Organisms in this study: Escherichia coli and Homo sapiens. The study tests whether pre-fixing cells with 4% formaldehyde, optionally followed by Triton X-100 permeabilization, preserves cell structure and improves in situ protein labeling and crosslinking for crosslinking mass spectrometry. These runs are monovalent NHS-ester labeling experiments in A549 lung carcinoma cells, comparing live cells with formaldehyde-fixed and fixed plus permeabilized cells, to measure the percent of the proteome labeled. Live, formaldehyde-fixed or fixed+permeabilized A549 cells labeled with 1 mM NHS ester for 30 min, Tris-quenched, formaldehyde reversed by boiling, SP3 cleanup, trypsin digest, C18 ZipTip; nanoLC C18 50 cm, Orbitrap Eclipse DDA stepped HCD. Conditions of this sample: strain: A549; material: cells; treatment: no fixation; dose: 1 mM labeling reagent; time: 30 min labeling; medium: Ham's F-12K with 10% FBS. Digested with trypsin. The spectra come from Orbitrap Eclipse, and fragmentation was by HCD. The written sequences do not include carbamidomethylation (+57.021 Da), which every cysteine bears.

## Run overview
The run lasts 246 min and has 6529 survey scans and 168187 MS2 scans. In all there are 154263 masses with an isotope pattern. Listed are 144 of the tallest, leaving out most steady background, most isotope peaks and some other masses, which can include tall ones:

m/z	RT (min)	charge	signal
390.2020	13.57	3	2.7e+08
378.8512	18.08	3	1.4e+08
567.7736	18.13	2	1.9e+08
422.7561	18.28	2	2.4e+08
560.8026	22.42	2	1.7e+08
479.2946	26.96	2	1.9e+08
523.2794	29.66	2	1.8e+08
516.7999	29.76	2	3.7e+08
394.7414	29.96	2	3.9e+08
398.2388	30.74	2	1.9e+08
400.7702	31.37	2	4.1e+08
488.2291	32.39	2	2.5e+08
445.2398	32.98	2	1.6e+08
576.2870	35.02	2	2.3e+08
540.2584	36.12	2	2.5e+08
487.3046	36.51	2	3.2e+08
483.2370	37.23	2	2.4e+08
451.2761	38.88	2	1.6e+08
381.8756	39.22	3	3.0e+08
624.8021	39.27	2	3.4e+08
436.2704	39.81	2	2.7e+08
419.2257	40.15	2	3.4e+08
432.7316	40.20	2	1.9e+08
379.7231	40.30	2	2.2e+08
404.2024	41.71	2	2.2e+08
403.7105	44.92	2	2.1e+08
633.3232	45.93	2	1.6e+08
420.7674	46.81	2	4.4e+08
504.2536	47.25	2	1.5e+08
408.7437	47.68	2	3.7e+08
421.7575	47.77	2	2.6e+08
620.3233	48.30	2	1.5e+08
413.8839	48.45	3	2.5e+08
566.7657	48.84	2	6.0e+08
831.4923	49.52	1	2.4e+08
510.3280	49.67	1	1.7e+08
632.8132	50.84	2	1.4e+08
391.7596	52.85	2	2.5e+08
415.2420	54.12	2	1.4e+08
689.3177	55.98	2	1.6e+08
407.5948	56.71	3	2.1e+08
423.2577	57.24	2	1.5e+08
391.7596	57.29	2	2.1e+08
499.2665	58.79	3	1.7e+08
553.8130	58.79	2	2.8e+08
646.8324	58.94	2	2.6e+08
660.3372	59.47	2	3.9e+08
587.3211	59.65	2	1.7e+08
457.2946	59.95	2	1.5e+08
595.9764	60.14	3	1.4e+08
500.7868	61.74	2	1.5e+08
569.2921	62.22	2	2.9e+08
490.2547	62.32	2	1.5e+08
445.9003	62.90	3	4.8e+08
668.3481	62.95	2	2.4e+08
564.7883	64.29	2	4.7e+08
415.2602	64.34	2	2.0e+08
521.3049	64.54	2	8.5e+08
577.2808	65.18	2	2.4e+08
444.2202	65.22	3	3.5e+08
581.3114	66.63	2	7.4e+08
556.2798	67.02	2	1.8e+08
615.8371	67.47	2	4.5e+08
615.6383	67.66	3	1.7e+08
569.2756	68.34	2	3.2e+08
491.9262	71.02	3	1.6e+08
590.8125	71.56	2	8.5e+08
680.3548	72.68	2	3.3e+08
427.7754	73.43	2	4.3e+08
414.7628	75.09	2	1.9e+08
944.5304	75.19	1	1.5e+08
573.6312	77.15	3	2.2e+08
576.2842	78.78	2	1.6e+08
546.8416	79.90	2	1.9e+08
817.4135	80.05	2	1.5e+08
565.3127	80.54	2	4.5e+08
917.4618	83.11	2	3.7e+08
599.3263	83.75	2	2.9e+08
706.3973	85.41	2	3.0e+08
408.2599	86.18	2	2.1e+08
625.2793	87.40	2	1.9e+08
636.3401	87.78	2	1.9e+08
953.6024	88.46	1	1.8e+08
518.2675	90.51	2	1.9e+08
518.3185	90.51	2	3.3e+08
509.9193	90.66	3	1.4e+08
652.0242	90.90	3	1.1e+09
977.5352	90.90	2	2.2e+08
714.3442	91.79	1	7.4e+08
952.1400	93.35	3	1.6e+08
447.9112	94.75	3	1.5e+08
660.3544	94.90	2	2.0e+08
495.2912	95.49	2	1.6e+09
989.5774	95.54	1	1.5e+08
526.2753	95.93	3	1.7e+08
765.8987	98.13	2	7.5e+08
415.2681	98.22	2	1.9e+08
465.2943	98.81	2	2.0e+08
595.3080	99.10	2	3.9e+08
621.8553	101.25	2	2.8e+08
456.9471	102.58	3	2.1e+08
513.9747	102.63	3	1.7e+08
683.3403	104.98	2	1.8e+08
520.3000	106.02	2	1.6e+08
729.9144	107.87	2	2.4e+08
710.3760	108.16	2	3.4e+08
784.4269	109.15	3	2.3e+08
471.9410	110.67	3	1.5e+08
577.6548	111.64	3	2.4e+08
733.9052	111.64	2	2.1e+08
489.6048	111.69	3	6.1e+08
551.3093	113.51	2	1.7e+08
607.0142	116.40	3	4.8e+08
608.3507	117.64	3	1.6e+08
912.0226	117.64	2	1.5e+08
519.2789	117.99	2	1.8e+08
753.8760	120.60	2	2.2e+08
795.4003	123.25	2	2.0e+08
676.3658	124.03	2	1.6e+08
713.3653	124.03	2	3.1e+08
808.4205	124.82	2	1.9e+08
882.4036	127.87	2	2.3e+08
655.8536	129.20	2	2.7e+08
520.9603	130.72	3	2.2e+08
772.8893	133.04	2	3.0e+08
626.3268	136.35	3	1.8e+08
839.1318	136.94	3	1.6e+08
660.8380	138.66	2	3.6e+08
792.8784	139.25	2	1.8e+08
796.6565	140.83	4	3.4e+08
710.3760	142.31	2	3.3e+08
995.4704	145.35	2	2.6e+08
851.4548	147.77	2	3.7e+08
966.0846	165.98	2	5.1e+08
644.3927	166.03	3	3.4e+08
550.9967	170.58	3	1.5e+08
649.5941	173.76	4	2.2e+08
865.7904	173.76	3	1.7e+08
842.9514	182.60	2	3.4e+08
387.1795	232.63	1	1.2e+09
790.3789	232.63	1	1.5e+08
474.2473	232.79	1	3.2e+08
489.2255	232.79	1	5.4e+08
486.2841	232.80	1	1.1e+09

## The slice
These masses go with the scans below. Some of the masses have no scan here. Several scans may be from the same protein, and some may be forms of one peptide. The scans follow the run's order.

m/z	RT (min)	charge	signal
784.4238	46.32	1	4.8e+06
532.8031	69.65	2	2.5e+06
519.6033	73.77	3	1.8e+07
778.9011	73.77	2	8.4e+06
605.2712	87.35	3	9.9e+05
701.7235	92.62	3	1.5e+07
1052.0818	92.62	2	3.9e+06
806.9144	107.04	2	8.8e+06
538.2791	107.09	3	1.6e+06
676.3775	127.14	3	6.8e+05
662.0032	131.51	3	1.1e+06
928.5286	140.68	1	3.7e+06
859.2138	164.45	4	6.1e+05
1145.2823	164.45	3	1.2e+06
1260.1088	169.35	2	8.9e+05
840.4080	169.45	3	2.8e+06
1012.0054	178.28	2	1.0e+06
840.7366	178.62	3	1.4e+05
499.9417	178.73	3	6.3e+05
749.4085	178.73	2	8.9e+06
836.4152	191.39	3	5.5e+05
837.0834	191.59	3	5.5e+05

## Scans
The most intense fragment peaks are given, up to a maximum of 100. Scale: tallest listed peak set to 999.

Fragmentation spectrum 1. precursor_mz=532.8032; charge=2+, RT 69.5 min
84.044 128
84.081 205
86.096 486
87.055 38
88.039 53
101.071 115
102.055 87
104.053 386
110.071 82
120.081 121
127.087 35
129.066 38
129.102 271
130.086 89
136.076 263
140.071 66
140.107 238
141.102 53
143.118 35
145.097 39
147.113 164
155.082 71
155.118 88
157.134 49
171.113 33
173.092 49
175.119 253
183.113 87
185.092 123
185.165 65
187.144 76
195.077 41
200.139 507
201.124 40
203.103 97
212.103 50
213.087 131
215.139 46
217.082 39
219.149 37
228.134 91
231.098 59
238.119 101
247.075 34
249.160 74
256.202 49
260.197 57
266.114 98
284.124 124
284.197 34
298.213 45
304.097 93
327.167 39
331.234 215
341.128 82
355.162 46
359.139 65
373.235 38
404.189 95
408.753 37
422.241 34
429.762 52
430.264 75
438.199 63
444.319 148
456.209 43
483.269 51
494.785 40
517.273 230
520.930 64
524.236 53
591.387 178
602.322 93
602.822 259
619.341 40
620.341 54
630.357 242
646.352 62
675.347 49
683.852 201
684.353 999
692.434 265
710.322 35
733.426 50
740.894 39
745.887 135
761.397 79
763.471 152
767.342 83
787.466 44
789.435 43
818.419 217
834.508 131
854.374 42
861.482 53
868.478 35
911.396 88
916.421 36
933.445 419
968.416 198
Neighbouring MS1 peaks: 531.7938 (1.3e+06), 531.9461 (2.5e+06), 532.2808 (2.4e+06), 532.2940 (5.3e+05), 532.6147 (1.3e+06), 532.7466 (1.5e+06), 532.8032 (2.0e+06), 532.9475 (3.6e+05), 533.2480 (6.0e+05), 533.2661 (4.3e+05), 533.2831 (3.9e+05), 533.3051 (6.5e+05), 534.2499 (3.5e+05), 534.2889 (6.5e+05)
Candidates, best first:
#1 ETAATFLK[+56.0262]K (prob. 90%)
Assigned peaks:
y1: 147.113
y2: 331.234
y3: 444.319
y4: 591.387
y5: 692.434
y6: 763.471
y7: 834.508
b2: 231.098
y1-H2O: 129.102
y1-NH3: 130.086
y6-H2O²⁺: 373.235
y7-H2O²⁺: 408.753
b2-H2O: 213.087
b3-H2O: 284.124
b4-H2O: 355.162
b5-H2O: 456.209
a1: 102.055
a2: 203.103
imm(E-H2O): 84.044
imm(K-NH3): 84.081
imm(L/I): 86.096
imm(F): 120.081

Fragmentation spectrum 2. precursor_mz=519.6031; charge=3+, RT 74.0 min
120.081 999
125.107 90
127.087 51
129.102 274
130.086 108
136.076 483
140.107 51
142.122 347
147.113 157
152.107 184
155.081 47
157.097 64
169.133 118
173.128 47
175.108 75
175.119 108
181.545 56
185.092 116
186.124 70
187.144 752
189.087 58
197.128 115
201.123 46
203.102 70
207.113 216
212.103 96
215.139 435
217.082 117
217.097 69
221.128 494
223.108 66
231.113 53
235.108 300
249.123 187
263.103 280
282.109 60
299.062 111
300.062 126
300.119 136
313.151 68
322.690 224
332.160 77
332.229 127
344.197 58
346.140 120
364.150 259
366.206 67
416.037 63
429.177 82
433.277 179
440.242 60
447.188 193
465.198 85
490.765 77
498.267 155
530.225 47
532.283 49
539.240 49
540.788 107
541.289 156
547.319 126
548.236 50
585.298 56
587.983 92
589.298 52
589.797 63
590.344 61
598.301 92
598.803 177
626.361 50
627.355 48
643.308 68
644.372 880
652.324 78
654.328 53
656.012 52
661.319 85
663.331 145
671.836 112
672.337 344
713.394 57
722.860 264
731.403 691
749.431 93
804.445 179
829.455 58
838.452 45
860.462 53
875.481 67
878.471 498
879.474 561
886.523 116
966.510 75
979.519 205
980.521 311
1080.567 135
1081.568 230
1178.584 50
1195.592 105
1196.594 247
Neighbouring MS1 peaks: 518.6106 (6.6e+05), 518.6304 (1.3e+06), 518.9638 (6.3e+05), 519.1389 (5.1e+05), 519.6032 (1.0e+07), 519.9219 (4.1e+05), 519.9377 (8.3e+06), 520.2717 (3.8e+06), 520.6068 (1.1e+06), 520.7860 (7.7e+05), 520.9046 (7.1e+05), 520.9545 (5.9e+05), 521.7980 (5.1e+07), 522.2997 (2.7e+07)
Candidates, best first:
#1 LTFDTTFSPNTGKK (prob. 99%)
Assigned peaks:
y1: 147.113
y3: 332.229
y4: 433.277
y5: 547.319
y6: 644.372
y6²⁺: 322.690
y7: 731.403
y7²⁺: 366.206
y8: 878.471
y9: 979.519
y10: 1080.567
y10²⁺: 540.788
y11: 1195.592
y11²⁺: 598.301
y12²⁺: 671.836
b2: 215.139
y1-H2O: 129.102
y1-NH3: 130.086
y6-H2O: 626.361
y7-H2O: 713.394
y8-H2O: 860.462
y11-H2O²⁺: 589.298
b2-H2O: 197.128
b3-H2O: 344.197
b6-H2O: 661.319
a2: 187.144
int SP-CO: 157.097
int TT-CO: 175.108
int SP: 185.092
int GK: 186.124
int DT-CO: 189.087
int TT: 203.102
int FS-CO: 207.113
int PN: 212.103
int DT: 217.082
int FS-H2O: 217.097
int TF-CO: 221.128
int TF-H2O: 231.113
int FS: 235.108
int TF: 249.123
int FD: 263.103
int PNT: 313.151
int FSP: 332.160
int TFD-H2O: 346.140
int TFD: 364.150
int TFDT: 465.198
int PNTGK: 498.267
imm(F): 120.081
y11-H2O²⁺ M+1: 589.797
y8 M+1: 879.474

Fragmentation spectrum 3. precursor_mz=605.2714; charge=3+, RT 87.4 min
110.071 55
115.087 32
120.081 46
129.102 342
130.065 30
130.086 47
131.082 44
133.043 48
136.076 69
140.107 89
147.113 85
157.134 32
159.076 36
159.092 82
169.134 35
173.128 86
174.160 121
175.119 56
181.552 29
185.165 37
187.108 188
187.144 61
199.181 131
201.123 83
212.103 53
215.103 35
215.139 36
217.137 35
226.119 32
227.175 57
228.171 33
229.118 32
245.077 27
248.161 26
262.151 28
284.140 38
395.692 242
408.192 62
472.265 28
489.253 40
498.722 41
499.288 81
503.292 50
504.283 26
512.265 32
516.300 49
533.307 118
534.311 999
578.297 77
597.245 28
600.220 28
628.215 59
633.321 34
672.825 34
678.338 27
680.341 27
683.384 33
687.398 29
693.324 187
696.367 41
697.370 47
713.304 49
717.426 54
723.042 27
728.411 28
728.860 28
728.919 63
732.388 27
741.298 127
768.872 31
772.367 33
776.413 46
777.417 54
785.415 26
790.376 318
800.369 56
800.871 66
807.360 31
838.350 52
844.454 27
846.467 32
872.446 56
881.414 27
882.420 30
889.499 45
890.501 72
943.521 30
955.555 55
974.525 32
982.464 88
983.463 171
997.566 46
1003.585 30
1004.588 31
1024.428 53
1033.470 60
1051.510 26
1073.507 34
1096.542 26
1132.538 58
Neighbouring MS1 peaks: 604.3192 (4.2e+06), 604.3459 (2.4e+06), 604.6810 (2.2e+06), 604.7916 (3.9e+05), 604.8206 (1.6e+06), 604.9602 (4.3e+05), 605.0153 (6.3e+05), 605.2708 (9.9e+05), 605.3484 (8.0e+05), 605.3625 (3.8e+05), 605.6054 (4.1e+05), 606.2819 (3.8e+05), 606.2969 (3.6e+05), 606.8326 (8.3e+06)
Candidates, best first:
#1 SGCEGHLPWPN[+0.9840]GICTK (prob. 99%)
Assigned peaks:
y1: 147.113
y2: 248.161
y3: 408.192
y5: 578.297
y6: 693.324
y7: 790.376
y7²⁺: 395.692
y9: 1073.507
b6: 628.215
b7: 741.298
b8: 838.350
b9: 1024.428
y1-H2O: 129.102
y1-NH3: 130.086
y7-H2O: 772.367
a6: 600.220
a7: 713.304
imm(H): 110.071
imm(C(cam)): 133.043
imm(W): 159.092

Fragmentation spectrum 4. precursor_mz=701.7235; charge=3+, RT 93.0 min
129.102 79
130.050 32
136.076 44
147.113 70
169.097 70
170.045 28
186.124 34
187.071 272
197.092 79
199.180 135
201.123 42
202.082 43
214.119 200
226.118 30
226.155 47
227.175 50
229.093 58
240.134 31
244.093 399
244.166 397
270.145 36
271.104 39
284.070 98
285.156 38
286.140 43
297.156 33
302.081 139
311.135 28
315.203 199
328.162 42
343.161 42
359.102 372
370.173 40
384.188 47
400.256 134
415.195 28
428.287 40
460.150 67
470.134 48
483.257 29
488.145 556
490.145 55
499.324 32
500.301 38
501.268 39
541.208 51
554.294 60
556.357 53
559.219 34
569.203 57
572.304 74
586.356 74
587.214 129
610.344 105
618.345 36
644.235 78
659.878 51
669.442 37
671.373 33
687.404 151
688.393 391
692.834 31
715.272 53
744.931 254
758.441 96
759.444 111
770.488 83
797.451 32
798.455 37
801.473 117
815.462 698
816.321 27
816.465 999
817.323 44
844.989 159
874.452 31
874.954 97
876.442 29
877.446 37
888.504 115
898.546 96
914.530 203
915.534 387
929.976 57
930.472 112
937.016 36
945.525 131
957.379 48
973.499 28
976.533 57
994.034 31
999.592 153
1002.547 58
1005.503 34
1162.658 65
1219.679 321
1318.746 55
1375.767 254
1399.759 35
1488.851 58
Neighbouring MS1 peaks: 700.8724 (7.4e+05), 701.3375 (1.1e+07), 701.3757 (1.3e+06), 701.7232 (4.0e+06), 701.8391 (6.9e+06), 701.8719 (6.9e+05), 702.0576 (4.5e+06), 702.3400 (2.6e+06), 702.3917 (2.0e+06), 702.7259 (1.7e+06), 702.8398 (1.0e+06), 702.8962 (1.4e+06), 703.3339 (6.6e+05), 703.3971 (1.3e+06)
Candidates, best first:
#1 VNNSSLIGVGYTQTLRPGVK (prob. 99%)
Assigned peaks:
y1: 147.113
y4: 400.256
y5: 556.357
y6: 669.442
y7: 770.488
y8: 898.546
y9: 999.592
y9²⁺: 500.301
y10: 1162.658
y11: 1219.679
y11²⁺: 610.344
y12: 1318.746
y12²⁺: 659.878
y13: 1375.767
y13²⁺: 688.393
y14: 1488.851
y14²⁺: 744.931
y15²⁺: 801.473
y16²⁺: 844.989
y17²⁺: 888.504
y18²⁺: 945.525
y19²⁺: 1002.547
b2: 214.119
b3: 328.162
b4: 415.195
y1-H2O: 129.102
y18-NH3²⁺: 937.016
y19-NH3²⁺: 994.034
b2-NH3: 197.092
b3-NH3: 311.135
a2: 186.124
imm(Y): 136.076

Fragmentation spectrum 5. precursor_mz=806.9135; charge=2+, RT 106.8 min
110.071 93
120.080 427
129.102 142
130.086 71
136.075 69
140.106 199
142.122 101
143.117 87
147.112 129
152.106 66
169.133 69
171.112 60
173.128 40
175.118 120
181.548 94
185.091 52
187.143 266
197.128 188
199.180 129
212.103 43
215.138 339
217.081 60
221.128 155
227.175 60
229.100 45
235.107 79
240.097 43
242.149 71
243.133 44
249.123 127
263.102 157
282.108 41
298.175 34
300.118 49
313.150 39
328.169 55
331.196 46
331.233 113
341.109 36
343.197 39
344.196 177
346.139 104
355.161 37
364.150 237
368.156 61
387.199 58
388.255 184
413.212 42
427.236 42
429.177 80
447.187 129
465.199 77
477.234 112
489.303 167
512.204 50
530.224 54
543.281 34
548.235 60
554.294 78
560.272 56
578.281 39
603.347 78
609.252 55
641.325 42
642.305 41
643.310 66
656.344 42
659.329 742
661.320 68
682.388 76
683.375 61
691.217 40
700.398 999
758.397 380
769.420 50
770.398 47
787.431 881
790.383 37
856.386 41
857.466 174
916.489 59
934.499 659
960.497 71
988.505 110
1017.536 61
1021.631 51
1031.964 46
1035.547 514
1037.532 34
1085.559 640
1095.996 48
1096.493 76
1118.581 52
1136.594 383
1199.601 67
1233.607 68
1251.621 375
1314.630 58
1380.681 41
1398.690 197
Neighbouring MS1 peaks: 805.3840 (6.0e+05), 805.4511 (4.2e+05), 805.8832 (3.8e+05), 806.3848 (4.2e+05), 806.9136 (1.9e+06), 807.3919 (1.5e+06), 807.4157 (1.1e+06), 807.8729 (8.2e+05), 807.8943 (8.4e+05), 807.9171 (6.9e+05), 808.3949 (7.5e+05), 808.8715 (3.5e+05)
Against scan 2, this peptide measures about 56.02 Da heavier. The peaks in common include that scan's b2 and y1. Moved by the same mass: scan 2's y3 to 388.255, y4 to 489.303, y5 to 603.347, y6 to 700.398, y7 to 787.431.
Candidates, best first:
#1 LTFDTTFSPNTGK[+56.0262]K (prob. 90%)
Assigned peaks:
y1: 147.112
y2: 331.233
y3: 388.255
y4: 489.303
y5: 603.347
y6: 700.398
y7: 787.431
y8: 934.499
y9: 1035.547
y10: 1136.594
y11: 1251.621
y12: 1398.690
b2: 215.138
b4: 477.234
b5: 578.281
y1-H2O: 129.102
y1-NH3: 130.086
y6-H2O: 682.388
y6-NH3: 683.375
y7-H2O: 769.420
y7-NH3: 770.398
y8-H2O: 916.489
y9-H2O: 1017.536
y10-H2O: 1118.581
y11-H2O: 1233.607
y12-H2O: 1380.681
b2-H2O: 197.128
b3-H2O: 344.196
b5-H2O: 560.272
b6-H2O: 661.320
a2: 187.143
int SP: 185.091
int PN: 212.103
int DT: 217.081
int TF-CO: 221.128
int FS: 235.107
int GK[+56.0262]: 242.149
int TF: 249.123
int FD: 263.102
int PNT: 313.150
int TGK[+56.0262]: 343.197
int TFD-H2O: 346.139
int TFD: 364.150
int TFDT: 465.199
int PNTGK[+56.0262]: 554.294
imm(F): 120.080

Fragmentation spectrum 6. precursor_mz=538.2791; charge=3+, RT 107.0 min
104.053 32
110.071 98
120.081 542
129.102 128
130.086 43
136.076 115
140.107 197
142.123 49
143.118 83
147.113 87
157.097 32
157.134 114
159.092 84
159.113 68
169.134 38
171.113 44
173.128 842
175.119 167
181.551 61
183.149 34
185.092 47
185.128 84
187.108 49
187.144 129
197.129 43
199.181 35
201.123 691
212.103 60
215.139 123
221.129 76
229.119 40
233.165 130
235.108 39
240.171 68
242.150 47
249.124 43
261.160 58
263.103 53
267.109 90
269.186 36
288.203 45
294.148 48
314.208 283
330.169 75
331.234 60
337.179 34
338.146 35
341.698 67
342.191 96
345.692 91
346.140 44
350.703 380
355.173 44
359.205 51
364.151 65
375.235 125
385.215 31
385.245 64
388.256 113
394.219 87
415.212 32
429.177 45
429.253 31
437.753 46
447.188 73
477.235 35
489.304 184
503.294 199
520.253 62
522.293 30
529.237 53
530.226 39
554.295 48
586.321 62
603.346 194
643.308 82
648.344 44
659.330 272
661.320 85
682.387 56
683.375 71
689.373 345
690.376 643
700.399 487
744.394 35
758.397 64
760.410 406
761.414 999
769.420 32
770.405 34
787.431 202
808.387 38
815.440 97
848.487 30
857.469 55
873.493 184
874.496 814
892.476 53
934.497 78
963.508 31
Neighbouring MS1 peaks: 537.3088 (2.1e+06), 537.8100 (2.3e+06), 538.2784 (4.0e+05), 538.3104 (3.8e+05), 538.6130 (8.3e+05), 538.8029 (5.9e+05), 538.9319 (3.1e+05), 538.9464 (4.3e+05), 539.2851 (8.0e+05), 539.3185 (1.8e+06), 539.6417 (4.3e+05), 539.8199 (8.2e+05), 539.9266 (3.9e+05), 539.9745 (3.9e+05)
The same neutral mass as scan 5, in a different charge state and at about the same time. Shared peaks include that scan's y1, y2, y3, y4, y5, y6, y7 and y8.
Candidates, best first:
#1 LTFDTTFSPNTGK[+56.0262]K (prob. 90%)
Assigned peaks:
y1: 147.113
y2: 331.234
y3: 388.256
y4: 489.304
y5: 603.346
y6: 700.399
y6²⁺: 350.703
y7: 787.431
y7²⁺: 394.219
y8: 934.497
b2: 215.139
b4: 477.235
y1-H2O: 129.102
y1-NH3: 130.086
y2-NH3: 314.208
y5-NH3: 586.321
y6-H2O: 682.387
y6-NH3: 683.375
y6-H2O²⁺: 341.698
y6-NH3²⁺: 342.191
y7-H2O: 769.420
y7-NH3: 770.405
y7-H2O²⁺: 385.215
b2-H2O: 197.129
b6-H2O: 661.320
b7-H2O: 808.387
a2: 187.144
int TFD-H2O: 346.140
int TFD: 364.151
int PNTGK[+56.0262]: 554.295
imm(F): 120.081

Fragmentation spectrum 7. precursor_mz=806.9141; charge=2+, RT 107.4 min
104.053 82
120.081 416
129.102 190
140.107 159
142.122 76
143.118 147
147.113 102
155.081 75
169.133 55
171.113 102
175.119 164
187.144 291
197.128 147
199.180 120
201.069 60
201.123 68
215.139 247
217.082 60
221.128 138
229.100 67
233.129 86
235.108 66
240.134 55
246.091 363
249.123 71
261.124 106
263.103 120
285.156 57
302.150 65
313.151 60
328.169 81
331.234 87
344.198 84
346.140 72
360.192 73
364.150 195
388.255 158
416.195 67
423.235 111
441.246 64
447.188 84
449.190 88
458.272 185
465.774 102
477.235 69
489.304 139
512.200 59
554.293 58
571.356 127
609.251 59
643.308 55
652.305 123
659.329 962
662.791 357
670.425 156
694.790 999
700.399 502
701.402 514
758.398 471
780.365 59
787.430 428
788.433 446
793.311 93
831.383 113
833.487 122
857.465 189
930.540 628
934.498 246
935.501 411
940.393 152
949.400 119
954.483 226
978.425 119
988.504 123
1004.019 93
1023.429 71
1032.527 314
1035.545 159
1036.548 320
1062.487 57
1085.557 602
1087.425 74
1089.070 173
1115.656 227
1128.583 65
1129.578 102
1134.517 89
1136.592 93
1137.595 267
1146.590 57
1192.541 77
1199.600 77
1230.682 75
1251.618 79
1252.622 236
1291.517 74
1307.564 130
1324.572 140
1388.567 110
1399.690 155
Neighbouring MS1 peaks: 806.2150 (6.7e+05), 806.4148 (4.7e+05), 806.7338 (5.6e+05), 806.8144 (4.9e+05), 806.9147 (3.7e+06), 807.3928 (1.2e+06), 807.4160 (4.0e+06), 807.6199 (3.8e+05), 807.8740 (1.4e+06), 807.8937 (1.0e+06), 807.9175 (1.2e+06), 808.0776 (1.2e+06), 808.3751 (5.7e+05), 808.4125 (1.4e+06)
Same precursor as scan 5. Shared peaks include that scan's y3, y4, y6, y7, y8, y9, y10 and y11.
Candidates, best first:
#1 LTFDTTFSPNTGK[+56.0262]K (prob. 90%)
Assigned peaks:
y1: 147.113
y2: 331.234
y3: 388.255
y4: 489.304
y6: 700.399
y7: 787.430
y8: 934.498
y9: 1035.545
y10: 1136.592
y11: 1251.618
b2: 215.139
b4: 477.235
y1-H2O: 129.102
b2-H2O: 197.128
b3-H2O: 344.198
a2: 187.144
imm(F): 120.081

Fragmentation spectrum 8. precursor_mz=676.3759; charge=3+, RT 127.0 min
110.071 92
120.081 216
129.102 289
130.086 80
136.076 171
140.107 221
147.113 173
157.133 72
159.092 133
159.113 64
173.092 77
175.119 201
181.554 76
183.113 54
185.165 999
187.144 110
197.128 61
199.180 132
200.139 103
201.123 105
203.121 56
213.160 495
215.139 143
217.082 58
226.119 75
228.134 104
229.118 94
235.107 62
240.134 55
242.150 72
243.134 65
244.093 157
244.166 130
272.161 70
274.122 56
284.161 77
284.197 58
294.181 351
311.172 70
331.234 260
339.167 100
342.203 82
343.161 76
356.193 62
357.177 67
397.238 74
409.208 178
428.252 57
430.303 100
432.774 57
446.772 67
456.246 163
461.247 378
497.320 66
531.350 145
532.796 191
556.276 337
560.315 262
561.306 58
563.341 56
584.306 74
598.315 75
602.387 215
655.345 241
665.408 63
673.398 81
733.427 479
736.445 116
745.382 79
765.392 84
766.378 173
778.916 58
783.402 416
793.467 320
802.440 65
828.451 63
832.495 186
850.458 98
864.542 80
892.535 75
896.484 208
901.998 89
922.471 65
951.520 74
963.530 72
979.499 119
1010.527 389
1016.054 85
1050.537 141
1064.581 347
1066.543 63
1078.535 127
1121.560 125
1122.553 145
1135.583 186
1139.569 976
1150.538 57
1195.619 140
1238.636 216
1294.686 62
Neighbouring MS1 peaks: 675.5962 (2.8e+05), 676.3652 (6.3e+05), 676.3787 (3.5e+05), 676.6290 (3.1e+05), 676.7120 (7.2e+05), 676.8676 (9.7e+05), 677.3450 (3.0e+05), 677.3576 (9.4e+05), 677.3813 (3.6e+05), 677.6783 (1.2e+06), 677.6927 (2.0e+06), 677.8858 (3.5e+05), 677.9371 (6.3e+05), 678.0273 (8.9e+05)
Candidates, best first:
#1 LNRLPAAGVGDMVMATVK[+56.0262]K (prob. 90%)
Assigned peaks:
y1: 147.113
y2: 331.234
y3: 430.303
y4: 531.350
y5: 602.387
y6: 733.427
y7: 832.495
y8: 963.530
y10: 1135.583
b2: 228.134
b4: 497.320
b6: 665.408
b7: 736.445
b8: 793.467
b8²⁺: 397.238
b9: 892.535
b9²⁺: 446.772
b11: 1064.581
b11²⁺: 532.796
b12: 1195.619
b12²⁺: 598.315
b13: 1294.686
y1-H2O: 129.102
y1-NH3: 130.086
a2: 200.139
a9: 864.542
int PAA: 240.134
int ATV: 272.161

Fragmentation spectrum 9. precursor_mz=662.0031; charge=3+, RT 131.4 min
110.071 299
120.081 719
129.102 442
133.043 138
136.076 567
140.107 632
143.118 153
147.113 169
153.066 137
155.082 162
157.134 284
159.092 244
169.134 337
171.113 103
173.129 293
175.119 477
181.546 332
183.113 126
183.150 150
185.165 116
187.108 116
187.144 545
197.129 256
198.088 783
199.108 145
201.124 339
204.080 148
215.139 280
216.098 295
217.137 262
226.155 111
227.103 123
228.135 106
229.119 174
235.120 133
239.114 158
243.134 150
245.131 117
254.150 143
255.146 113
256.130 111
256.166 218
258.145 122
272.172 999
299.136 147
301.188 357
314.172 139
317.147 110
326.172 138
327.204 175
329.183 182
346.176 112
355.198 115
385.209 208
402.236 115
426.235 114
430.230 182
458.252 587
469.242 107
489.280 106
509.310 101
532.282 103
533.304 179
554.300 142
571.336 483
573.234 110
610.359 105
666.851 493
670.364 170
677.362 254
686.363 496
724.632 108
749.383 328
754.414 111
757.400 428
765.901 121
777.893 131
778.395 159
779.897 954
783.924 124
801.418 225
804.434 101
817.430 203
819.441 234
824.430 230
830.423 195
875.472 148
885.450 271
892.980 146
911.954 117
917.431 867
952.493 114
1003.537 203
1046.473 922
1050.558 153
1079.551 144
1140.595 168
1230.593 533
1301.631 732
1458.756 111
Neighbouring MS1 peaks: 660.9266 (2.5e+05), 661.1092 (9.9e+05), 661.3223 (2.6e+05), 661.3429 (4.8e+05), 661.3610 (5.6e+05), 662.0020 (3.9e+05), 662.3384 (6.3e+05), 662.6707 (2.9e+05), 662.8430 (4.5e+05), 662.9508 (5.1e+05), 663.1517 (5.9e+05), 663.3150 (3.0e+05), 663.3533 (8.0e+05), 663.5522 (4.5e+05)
Candidates, best first:
#1 GSAITGPVAK[+56.0262]ECADLWPR (prob. 90%)
Assigned peaks:
y1: 175.119
y2: 272.172
y3: 458.252
y4: 571.336
y5: 686.363
y6: 757.400
y7: 917.431
y8: 1046.473
y9: 1230.593
y10: 1301.631
y12²⁺: 749.383
y13²⁺: 777.893
b3: 216.098
b4: 329.183
b5: 430.230
b9: 754.414
y2-NH3: 255.146
y16-NH3²⁺: 911.954
b3-H2O: 198.088
b6-H2O: 469.242
b11-NH3: 1050.558
a4: 301.188
a5: 402.236
int GPV: 254.150
int TGP: 256.130
int TGPV: 355.198
int AK[+56.0262]E: 385.209
imm(C(cam)): 133.043
imm(W): 159.092
y13²⁺ M+1: 778.395

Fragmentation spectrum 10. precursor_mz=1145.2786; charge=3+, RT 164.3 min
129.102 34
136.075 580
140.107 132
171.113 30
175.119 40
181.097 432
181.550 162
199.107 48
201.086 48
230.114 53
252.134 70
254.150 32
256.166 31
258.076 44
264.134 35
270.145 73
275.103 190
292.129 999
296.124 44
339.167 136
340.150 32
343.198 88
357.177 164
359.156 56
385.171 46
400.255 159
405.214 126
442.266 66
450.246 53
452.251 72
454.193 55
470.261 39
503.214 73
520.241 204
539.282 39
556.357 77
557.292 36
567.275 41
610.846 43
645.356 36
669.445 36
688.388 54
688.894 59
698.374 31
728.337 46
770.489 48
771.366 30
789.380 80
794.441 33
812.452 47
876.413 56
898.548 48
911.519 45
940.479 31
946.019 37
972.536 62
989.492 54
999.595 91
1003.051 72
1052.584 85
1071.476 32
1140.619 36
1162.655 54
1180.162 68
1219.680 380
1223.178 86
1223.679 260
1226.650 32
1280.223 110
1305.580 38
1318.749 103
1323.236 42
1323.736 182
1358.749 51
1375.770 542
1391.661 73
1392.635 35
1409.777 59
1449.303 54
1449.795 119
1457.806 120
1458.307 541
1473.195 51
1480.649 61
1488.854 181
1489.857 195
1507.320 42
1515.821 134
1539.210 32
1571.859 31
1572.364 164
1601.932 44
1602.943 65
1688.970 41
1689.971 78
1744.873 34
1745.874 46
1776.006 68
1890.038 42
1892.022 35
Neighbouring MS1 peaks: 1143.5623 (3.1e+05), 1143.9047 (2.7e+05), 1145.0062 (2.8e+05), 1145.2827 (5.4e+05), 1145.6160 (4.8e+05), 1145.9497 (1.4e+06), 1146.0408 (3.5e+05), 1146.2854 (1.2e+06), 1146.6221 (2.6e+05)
Relative to scan 4, the neutral mass is about 1330.67 Da heavier. Shared peaks include that scan's y8, y9, y10, y11, y12, y13, y13²⁺ and y14. Shifted by that mass: scan 4's b4 to 1745.874 (b16 here).
Candidates, best first:
#1 YQLDPTASISAK[+56.0262]VNNSSLIGVGYTQTLRPGVK (prob. 75%)
Assigned peaks:
y4: 400.255
y5: 556.357
y6: 669.445
y7: 770.489
y8: 898.548
y9: 999.595
y10: 1162.655
y11: 1219.680
y12: 1318.749
y13: 1375.770
y13²⁺: 688.388
y14: 1488.854
y15: 1601.932
y16: 1688.970
y17: 1776.006
y18: 1890.038
y23²⁺: 1223.178
y25²⁺: 1323.236
y26²⁺: 1358.749
y28²⁺: 1457.806
y30²⁺: 1571.859
b2: 292.129
b3: 405.214
b4: 520.241
b7: 789.380
b8: 876.413
b9: 989.492
b16: 1745.874
y1-H2O: 129.102
y28-NH3²⁺: 1449.303
b2-NH3: 275.103
b4-NH3: 503.214
b7-H2O: 771.366
a2: 264.134
int IG: 171.113
int PT-H2O: 181.097
int PT: 199.107
int TQ: 230.114
int PTA-H2O: 252.134
int PGV: 254.150
int AK[+56.0262]: 256.166
int PTA: 270.145
int SAK[+56.0262]: 343.198
int QLD: 357.177
int DPTA: 385.171
int SAK[+56.0262]V: 442.266
int PTASI: 470.261
int PTASIS: 557.292
imm(Y): 136.075
y13²⁺ M+1: 688.894
y28-NH3²⁺ M+1: 1449.795
y14 M+1: 1489.857
y15 M+1: 1602.943
y16 M+1: 1689.971

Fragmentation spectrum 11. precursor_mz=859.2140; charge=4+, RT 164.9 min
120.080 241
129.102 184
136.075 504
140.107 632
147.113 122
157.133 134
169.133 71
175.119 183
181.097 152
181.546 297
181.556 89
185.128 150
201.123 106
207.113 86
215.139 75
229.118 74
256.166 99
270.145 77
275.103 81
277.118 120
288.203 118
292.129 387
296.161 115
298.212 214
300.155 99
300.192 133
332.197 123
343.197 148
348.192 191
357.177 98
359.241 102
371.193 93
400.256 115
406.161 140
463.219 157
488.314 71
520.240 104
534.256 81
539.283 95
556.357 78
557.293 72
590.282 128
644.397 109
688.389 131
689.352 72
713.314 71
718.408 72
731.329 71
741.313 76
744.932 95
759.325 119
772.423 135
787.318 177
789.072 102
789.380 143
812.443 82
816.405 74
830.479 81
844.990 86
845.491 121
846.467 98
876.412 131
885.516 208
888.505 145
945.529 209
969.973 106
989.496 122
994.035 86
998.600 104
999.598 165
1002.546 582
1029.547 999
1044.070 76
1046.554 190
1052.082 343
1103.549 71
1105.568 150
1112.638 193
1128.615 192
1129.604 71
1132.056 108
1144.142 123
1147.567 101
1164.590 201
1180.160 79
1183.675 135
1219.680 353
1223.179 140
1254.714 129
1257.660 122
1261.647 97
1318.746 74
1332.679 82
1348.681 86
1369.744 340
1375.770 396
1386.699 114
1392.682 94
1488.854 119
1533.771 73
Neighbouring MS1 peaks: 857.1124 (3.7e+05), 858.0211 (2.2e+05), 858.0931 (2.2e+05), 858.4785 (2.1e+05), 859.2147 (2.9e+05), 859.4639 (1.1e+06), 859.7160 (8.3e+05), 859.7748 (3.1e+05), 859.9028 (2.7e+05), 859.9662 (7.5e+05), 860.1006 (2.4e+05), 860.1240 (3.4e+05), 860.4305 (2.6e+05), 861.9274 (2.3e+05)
Compared with scan 4, the neutral mass is about 1330.68 Da heavier. Recurring here: scan 4's y13, y13²⁺, y14, y14²⁺, y16²⁺, y17²⁺, y18²⁺ and y19²⁺.
Candidates, best first:
#1 YQLDPTASISAK[+56.0262]VNNSSLIGVGYTQTLRPGVK (prob. 90%)
Assigned peaks:
y1: 147.113
y4: 400.256
y5: 556.357
y9: 999.598
y11: 1219.680
y12: 1318.746
y13: 1375.770
y13²⁺: 688.389
y14: 1488.854
y14²⁺: 744.932
y16²⁺: 844.990
y17²⁺: 888.505
y18²⁺: 945.529
y19²⁺: 1002.546
y20²⁺: 1052.082
y21²⁺: 1144.142
y23²⁺: 1223.179
b2: 292.129
b4: 520.240
b7: 789.380
b8: 876.412
b9: 989.496
b11: 1147.567
b25²⁺: 1332.679
y1-H2O: 129.102
y19-NH3²⁺: 994.035
b2-NH3: 275.103
int PTA: 270.145
int SAK[+56.0262]: 343.197
int QLD: 357.177
int PTASIS: 557.293
imm(Y): 136.075
y16²⁺ M+1: 845.491

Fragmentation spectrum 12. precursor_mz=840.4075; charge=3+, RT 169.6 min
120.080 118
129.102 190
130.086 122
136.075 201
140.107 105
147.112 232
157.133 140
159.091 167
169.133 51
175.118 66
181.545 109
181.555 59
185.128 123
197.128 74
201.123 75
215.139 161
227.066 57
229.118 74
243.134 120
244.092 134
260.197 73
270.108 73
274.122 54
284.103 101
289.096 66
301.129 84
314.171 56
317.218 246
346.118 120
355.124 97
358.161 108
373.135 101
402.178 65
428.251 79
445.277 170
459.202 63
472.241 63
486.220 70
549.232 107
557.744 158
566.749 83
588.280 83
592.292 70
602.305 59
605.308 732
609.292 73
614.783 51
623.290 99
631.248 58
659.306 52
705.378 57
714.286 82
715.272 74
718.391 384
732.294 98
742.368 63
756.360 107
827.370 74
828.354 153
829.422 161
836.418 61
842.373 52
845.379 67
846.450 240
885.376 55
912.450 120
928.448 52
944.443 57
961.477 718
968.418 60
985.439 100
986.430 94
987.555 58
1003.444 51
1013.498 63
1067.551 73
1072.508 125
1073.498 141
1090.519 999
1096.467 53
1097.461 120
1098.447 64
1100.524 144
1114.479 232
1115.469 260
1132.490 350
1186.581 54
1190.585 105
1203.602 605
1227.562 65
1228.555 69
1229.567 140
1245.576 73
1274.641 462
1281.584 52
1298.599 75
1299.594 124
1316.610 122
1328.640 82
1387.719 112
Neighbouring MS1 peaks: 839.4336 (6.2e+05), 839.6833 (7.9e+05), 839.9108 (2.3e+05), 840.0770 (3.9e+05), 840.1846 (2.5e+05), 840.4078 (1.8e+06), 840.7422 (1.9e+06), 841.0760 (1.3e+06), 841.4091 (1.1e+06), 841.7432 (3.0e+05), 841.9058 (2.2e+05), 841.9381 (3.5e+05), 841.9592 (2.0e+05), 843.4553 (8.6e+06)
Candidates, best first:
#1 WNTDNTLGTEIAIEDQICQGLK (prob. 99%)
Assigned peaks:
y1: 147.112
y2: 260.197
y3: 317.218
y4: 445.277
y5: 605.308
y6: 718.391
y7: 846.450
y8: 961.477
y9: 1090.519
y10: 1203.602
y10²⁺: 602.305
y11: 1274.641
y12: 1387.719
b2: 301.129
b3: 402.178
b5: 631.248
b6: 732.294
b7: 845.379
b9: 1003.444
b10: 1132.490
b11: 1245.576
b12: 1316.610
y1-H2O: 129.102
y1-NH3: 130.086
y4-NH3: 428.251
y5-NH3: 588.280
y7-NH3: 829.422
y8-NH3: 944.443
y8-H2O²⁺: 472.241
y9-H2O: 1072.508
y9-NH3: 1073.498
y10-NH3: 1186.581
b2-NH3: 284.103
b6-H2O: 714.286
b6-NH3: 715.272
b7-H2O: 827.370
b7-NH3: 828.354
b8-NH3: 885.376
b9-H2O: 985.439
b9-NH3: 986.430
b10-H2O: 1114.479
b10-NH3: 1115.469
b11-H2O: 1227.562
b11-NH3: 1228.555
b12-H2O: 1298.599
b12-NH3: 1299.594
int IA-CO: 157.133
int IA: 185.128
int TL-H2O: 197.128
int TL: 215.139
int EI: 243.134
int DQ: 244.092
int IC: 274.122
int CQ: 289.096
int EIA: 314.171
int CQG: 346.118
int EDQ-H2O: 355.124
int IED: 358.161
int EDQ: 373.135
int ICQG: 459.202
int IEDQ: 486.220
imm(W): 159.091

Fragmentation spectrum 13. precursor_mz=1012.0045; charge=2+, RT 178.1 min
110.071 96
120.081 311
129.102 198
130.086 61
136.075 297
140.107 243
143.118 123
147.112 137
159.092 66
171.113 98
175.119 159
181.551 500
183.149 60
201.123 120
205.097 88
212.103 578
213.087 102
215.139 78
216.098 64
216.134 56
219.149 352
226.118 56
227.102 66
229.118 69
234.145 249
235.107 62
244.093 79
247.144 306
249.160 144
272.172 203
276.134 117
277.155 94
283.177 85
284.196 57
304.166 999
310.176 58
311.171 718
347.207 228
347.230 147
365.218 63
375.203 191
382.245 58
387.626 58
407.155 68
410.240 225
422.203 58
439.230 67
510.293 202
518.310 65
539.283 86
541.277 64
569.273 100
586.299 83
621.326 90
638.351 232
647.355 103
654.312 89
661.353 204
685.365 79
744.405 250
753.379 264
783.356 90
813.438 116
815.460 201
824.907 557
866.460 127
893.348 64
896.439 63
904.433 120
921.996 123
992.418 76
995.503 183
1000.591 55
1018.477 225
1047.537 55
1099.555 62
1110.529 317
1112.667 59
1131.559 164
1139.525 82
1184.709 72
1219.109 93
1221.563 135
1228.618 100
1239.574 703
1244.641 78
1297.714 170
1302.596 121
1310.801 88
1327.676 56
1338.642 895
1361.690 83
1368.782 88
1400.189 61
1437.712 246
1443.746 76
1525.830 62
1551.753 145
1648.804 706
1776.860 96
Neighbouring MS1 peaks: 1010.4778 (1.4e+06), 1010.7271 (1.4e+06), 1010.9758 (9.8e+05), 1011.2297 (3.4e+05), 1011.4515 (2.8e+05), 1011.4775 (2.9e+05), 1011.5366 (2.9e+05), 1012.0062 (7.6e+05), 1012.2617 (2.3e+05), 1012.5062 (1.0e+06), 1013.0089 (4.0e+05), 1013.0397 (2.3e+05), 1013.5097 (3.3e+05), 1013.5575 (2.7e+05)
Candidates, best first:
#1 VFGAPNVVEDEIDQYLSK (prob. 99%)
Assigned peaks:
y1: 147.112
y2: 234.145
y3: 347.230
y4: 510.293
y5: 638.351
y6: 753.379
y7: 866.460
y8: 995.503
y9: 1110.529
y10: 1239.574
y11: 1338.642
y12: 1437.712
y13: 1551.753
y14: 1648.804
y14²⁺: 824.907
y16: 1776.860
b2: 247.144
b3: 304.166
b4: 375.203
b6: 586.299
b7: 685.365
y1-H2O: 129.102
y1-NH3: 130.086
y2-H2O: 216.134
y5-NH3: 621.326
y10-H2O: 1221.563
b6-NH3: 569.273
a2: 219.149
a4: 347.207
int LS: 201.123
int FG: 205.097
int PN: 212.103
int DQ-CO: 216.098
int GAP: 226.118
int VE: 229.118
int DQ: 244.093
int YL-CO: 249.160
int FGA: 276.134
int YL: 277.155
int PNV: 311.171
int DQY: 407.155
int PNVV: 410.240
int PNVVE: 539.283
int PNVVED: 654.312
imm(F): 120.081
imm(Y): 136.075

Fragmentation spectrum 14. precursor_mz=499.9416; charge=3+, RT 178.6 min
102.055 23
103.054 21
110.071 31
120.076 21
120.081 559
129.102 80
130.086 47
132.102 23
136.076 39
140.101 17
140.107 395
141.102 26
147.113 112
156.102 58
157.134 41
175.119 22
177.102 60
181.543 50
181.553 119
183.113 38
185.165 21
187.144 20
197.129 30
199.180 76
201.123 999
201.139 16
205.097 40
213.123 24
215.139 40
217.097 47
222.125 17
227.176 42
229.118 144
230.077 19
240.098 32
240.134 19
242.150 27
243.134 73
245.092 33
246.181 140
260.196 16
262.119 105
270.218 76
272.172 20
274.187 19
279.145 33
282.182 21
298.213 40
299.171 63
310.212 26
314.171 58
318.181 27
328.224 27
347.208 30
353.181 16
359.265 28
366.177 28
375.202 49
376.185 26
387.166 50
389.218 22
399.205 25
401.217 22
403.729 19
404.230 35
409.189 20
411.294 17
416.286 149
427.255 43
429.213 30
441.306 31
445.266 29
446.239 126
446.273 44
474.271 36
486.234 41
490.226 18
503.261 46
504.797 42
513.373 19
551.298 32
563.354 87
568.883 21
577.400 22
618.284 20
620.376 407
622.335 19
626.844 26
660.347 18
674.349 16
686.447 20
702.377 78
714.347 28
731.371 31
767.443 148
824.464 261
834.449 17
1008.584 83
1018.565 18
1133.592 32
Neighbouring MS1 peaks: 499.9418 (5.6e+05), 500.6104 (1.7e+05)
Candidates, best first:
#1 DIFNK[+56.0262]GFGFGLVK (prob. 90%)
Assigned peaks:
y1: 147.113
y2: 246.181
y3: 359.265
y4: 416.286
y5: 563.354
y5²⁺: 282.182
y6: 620.376
y7: 767.443
y8: 824.464
y9: 1008.584
y9²⁺: 504.797
b2: 229.118
b3: 376.185
b4: 490.226
b5: 674.349
b6: 731.371
y1-H2O: 129.102
y1-NH3: 130.086
y11-NH3²⁺: 626.844
b6-NH3: 714.347
a2: 201.123
int GF-CO: 177.102
int GF: 205.097
int K[+56.0262]G: 242.150
int FN: 262.119
int NK[+56.0262]: 299.171
int FGL: 318.181
int IFN: 375.202
int K[+56.0262]GF: 389.218
int GFGF: 409.189
int FNK[+56.0262]: 446.239
int FNK[+56.0262]G: 503.261
imm(F): 120.081

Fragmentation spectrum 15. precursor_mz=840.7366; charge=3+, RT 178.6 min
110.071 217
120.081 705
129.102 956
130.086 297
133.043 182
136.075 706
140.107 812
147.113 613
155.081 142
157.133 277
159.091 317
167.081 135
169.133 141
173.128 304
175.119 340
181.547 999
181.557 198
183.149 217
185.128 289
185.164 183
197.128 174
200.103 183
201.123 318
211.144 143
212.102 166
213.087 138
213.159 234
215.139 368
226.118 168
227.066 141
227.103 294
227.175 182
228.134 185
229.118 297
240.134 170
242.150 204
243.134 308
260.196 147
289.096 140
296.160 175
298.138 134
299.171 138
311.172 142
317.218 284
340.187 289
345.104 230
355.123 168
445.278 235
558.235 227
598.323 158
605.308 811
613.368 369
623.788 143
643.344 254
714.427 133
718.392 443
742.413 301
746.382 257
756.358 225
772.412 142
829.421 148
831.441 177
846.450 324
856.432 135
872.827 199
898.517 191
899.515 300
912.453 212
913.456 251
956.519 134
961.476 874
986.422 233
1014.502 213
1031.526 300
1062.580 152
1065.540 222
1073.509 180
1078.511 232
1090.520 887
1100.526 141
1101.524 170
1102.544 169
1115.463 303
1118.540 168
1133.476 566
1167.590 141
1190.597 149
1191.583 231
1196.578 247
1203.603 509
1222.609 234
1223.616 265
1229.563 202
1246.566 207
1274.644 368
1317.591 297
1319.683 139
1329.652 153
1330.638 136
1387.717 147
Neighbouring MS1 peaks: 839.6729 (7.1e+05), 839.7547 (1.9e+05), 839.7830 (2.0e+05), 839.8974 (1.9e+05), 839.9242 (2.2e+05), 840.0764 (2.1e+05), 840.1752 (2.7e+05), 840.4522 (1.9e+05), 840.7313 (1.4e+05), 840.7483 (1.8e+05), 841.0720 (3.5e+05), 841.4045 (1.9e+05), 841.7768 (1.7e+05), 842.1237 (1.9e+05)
Against scan 12, this peptide measures about 0.99 Da heavier. Shared peaks include that scan's y5, y6, y7, y8, y9, y10, y11 and y12. Shifted by that mass: scan 12's b10 to 1133.476, b11 to 1246.566, b12 to 1317.591.
Candidates, best first:
#1 WN[+0.9840]TDNTLGTEIAIEDQICQGLK (prob. 55%)
#2 WNTDN[+0.9840]TLGTEIAIEDQICQGLK (prob. 40%)
The doubt is over which residue is modified.
Assigned peaks (top candidate):
y1: 147.113
y2: 260.196
y3: 317.218
y4: 445.278
y5: 605.308
y6: 718.392
y7: 846.450
y8: 961.476
y9: 1090.520
y10: 1203.603
y11: 1274.644
y12: 1387.717
b10: 1133.476
b11: 1246.566
b12: 1317.591
y1-H2O: 129.102
y1-NH3: 130.086
y7-NH3: 829.421
y20-NH3²⁺: 1101.524
b9-H2O: 986.422
b10-H2O: 1115.463
int QGL: 299.171
imm(C(cam)): 133.043
imm(W): 159.091

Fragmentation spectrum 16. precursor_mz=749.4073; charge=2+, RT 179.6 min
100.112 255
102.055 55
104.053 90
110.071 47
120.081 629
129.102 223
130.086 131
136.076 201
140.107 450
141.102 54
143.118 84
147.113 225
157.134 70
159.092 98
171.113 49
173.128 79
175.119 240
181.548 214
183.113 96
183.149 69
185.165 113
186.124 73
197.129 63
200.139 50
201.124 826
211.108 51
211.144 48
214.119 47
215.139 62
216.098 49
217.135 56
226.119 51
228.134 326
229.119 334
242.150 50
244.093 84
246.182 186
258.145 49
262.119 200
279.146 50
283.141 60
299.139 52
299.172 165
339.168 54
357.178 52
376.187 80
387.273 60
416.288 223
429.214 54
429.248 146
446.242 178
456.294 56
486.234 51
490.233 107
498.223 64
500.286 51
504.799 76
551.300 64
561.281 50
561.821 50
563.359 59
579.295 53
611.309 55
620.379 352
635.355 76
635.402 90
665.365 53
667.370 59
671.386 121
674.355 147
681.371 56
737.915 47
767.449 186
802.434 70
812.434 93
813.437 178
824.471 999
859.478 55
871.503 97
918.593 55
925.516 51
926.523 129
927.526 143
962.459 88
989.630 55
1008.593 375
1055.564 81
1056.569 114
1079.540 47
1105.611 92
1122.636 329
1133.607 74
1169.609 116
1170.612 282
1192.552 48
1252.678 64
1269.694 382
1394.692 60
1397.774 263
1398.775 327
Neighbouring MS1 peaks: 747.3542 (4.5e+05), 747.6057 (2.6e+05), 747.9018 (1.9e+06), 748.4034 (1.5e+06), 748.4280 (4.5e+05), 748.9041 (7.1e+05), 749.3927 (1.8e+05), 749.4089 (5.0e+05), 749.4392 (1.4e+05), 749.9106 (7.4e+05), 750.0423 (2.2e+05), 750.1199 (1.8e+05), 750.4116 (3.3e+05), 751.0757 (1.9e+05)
The same neutral mass as scan 14, in a different charge state. Recurring here: that scan's y2, y4, y5, y6, y7, y8, y9 and y9²⁺.
Candidates, best first:
#1 DIFNK[+56.0262]GFGFGLVK (prob. 90%)
Assigned peaks:
y1: 147.113
y2: 246.182
y4: 416.288
y5: 563.359
y6: 620.379
y7: 767.449
y8: 824.471
y9: 1008.593
y9²⁺: 504.799
y10: 1122.636
y10²⁺: 561.821
y11: 1269.694
y11²⁺: 635.355
b2: 229.119
b3: 376.187
b4: 490.233
b5: 674.355
y1-H2O: 129.102
y1-NH3: 130.086
y10-NH3: 1105.611
y11-NH3: 1252.678
b2-H2O: 211.108
b10-H2O²⁺: 561.281
a2: 201.124
int GL-CO: 143.118
int GL: 171.113
int K[+56.0262]G: 242.150
int FN: 262.119
int NK[+56.0262]: 299.172
int FNK[+56.0262]: 446.242
imm(F): 120.081

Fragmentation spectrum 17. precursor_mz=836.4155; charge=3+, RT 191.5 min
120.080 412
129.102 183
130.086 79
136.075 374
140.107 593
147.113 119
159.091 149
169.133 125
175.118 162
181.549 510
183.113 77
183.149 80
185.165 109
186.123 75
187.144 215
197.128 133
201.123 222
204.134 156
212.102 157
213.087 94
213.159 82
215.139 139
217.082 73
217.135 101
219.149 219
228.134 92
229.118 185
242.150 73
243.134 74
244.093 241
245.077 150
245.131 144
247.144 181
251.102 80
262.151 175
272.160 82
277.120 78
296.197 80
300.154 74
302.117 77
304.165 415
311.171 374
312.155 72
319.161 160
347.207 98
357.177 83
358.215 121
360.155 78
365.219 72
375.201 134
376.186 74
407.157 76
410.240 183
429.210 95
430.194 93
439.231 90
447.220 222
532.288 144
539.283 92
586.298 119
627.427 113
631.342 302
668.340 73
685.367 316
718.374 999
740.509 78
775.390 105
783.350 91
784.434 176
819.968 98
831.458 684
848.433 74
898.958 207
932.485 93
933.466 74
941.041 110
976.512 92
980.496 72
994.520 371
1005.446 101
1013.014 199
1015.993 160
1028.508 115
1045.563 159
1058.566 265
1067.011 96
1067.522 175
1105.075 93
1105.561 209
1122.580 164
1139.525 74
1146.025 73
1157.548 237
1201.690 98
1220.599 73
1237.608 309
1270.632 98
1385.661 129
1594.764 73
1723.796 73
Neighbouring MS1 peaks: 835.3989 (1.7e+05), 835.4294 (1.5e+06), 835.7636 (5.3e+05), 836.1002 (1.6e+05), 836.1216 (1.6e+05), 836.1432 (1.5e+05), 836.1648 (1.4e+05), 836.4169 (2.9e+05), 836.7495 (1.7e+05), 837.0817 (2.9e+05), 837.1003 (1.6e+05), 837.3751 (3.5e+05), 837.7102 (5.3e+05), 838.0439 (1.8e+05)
Relative to scan 13, this peptide measures about 484.23 Da heavier. The peaks in common include scan 13's b2, b3, b4, b6, b7 and y1. Shifted by that mass: scan 13's y2 to 718.374 (y6 here), y3 to 831.458 (y7 here), y4 to 994.520 (y8 here), y5 to 1122.580 (y9 here), y6 to 1237.608 (y10 here).
Candidates, best first:
#1 VFGAPNVVEDEIDQYLSK[+56.0262]QDGK (prob. 90%)
Assigned peaks:
y1: 147.113
y2: 204.134
y3: 319.161
y4: 447.220
y5: 631.342
y6: 718.374
y7: 831.458
y8: 994.520
y9: 1122.580
y10: 1237.608
y13: 1594.764
y14: 1723.796
b2: 247.144
b3: 304.165
b4: 375.201
b6: 586.298
b7: 685.367
b8: 784.434
b10: 1028.508
b11: 1157.548
b12: 1270.632
b13: 1385.661
y1-H2O: 129.102
y1-NH3: 130.086
y2-H2O: 186.123
y4-H2O: 429.210
y4-NH3: 430.194
y8-H2O: 976.512
y9-NH3: 1105.561
b7-NH3: 668.340
a2: 219.149
a4: 347.207
int LS-H2O: 183.113
int LS: 201.123
int PN: 212.102
int EI-CO: 215.139
int ED-CO: 217.082
int VE: 229.118
int EI: 243.134
int DQ: 244.093
int ED: 245.077
int SK[+56.0262]: 272.160
int PNV: 311.171
int IDQ: 357.177
int DQY: 407.157
int PNVV: 410.240
int PNVVE: 539.283
imm(F): 120.080
imm(Y): 136.075

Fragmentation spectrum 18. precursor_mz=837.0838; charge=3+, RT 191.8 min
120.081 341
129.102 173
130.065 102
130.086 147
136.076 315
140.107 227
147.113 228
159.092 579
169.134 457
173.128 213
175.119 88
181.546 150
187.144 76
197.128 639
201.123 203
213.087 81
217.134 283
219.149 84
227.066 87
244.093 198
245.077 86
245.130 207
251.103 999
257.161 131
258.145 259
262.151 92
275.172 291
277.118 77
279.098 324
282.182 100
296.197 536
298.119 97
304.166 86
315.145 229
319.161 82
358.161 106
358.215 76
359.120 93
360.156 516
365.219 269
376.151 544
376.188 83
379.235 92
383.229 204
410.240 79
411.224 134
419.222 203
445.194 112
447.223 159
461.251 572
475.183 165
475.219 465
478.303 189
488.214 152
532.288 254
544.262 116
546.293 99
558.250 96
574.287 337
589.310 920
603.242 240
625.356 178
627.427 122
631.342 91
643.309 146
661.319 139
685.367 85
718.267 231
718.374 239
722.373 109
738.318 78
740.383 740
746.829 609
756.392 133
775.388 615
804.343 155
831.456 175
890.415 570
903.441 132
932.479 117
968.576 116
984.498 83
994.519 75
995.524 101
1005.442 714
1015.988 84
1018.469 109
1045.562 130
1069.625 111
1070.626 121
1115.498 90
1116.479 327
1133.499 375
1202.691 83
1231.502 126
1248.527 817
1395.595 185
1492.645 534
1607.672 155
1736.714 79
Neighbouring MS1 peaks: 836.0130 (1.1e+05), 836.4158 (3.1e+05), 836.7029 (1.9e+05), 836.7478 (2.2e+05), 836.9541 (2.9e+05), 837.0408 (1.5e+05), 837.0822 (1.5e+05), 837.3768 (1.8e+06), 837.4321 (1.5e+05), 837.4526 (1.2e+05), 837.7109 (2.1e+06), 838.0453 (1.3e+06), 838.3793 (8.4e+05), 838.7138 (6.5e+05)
Candidates, best first:
#1 VFGAPNVVEDEIDQYLSK[+56.0262]QDGK as its M+2 isotope (prob. 40%)
Assigned peaks:
y1: 147.113
y3: 319.161
y4: 447.223
y5: 631.342
y6: 718.374
y7: 831.456
y8: 994.519
b3: 304.166
b7: 685.367
y1-H2O: 129.102
y1-NH3: 130.086
a2: 219.149
imm(F): 120.081
imm(Y): 136.076
y8 M+1: 995.524

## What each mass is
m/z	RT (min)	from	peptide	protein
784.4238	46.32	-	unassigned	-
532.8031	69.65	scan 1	ETAATFLK[+56.0262]K	NPLOC4
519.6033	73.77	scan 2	LTFDTTFSPNTGKK	VDAC2
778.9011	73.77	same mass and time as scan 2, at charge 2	LTFDTTFSPNTGKK	VDAC2
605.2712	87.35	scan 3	SGCEGHLPWPN[+0.9840]GICTK	NPLOC4
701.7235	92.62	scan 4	VNNSSLIGVGYTQTLRPGVK	VDAC2
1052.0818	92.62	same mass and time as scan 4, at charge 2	VNNSSLIGVGYTQTLRPGVK	VDAC2
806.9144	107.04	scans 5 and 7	LTFDTTFSPNTGK[+56.0262]K	VDAC2
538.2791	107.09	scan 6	LTFDTTFSPNTGK[+56.0262]K	VDAC2
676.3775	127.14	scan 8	LNRLPAAGVGDMVMATVK[+56.0262]K	RPL23
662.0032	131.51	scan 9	GSAITGPVAK[+56.0262]ECADLWPR	RPL23
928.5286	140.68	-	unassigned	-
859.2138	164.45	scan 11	YQLDPTASISAK[+56.0262]VNNSSLIGVGYTQTLRPGVK	VDAC2
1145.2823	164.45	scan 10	YQLDPTASISAK[+56.0262]VNNSSLIGVGYTQTLRPGVK (uncertain)	VDAC2, if the peptide is right
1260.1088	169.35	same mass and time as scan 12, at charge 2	WNTDNTLGTEIAIEDQICQGLK	VDAC2
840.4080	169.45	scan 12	WNTDNTLGTEIAIEDQICQGLK	VDAC2
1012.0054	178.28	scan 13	VFGAPNVVEDEIDQYLSK	NPLOC4
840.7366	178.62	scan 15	WN[+0.9840]TDNTLGTEIAIEDQICQGLK (site uncertain)	VDAC2
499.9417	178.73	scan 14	DIFNK[+56.0262]GFGFGLVK	VDAC2
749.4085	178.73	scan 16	DIFNK[+56.0262]GFGFGLVK	VDAC2
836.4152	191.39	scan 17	VFGAPNVVEDEIDQYLSK[+56.0262]QDGK	NPLOC4
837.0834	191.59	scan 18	VFGAPNVVEDEIDQYLSK[+56.0262]QDGK as its M+2 isotope (only a guess)	NPLOC4, if the peptide is right

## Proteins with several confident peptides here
- Scans 1, 3, 13 and 17: 4 peptides of Nuclear protein localization protein 4 homolog (NPLOC4, Q8TAT6). These scans cover residues 24-32, 99-120 and 192-207 of its 608 residues. Scan 18 may belong here too.
- Scans 2, 4, 5, 6, 7, 11, 12, 14, 15 and 16: 5 peptides of Non-selective voltage-gated ion channel VDAC2 (VDAC2, P45880). These scans cover residues 27-39, 86-121 and 236-267 of its 294 residues. Scan 10 may belong here too.
- Scans 8 and 9: 2 peptides of Large ribosomal subunit protein uL14 (RPL23, P62829). These scans cover residues 49-67 and 114-131 of its 140 residues.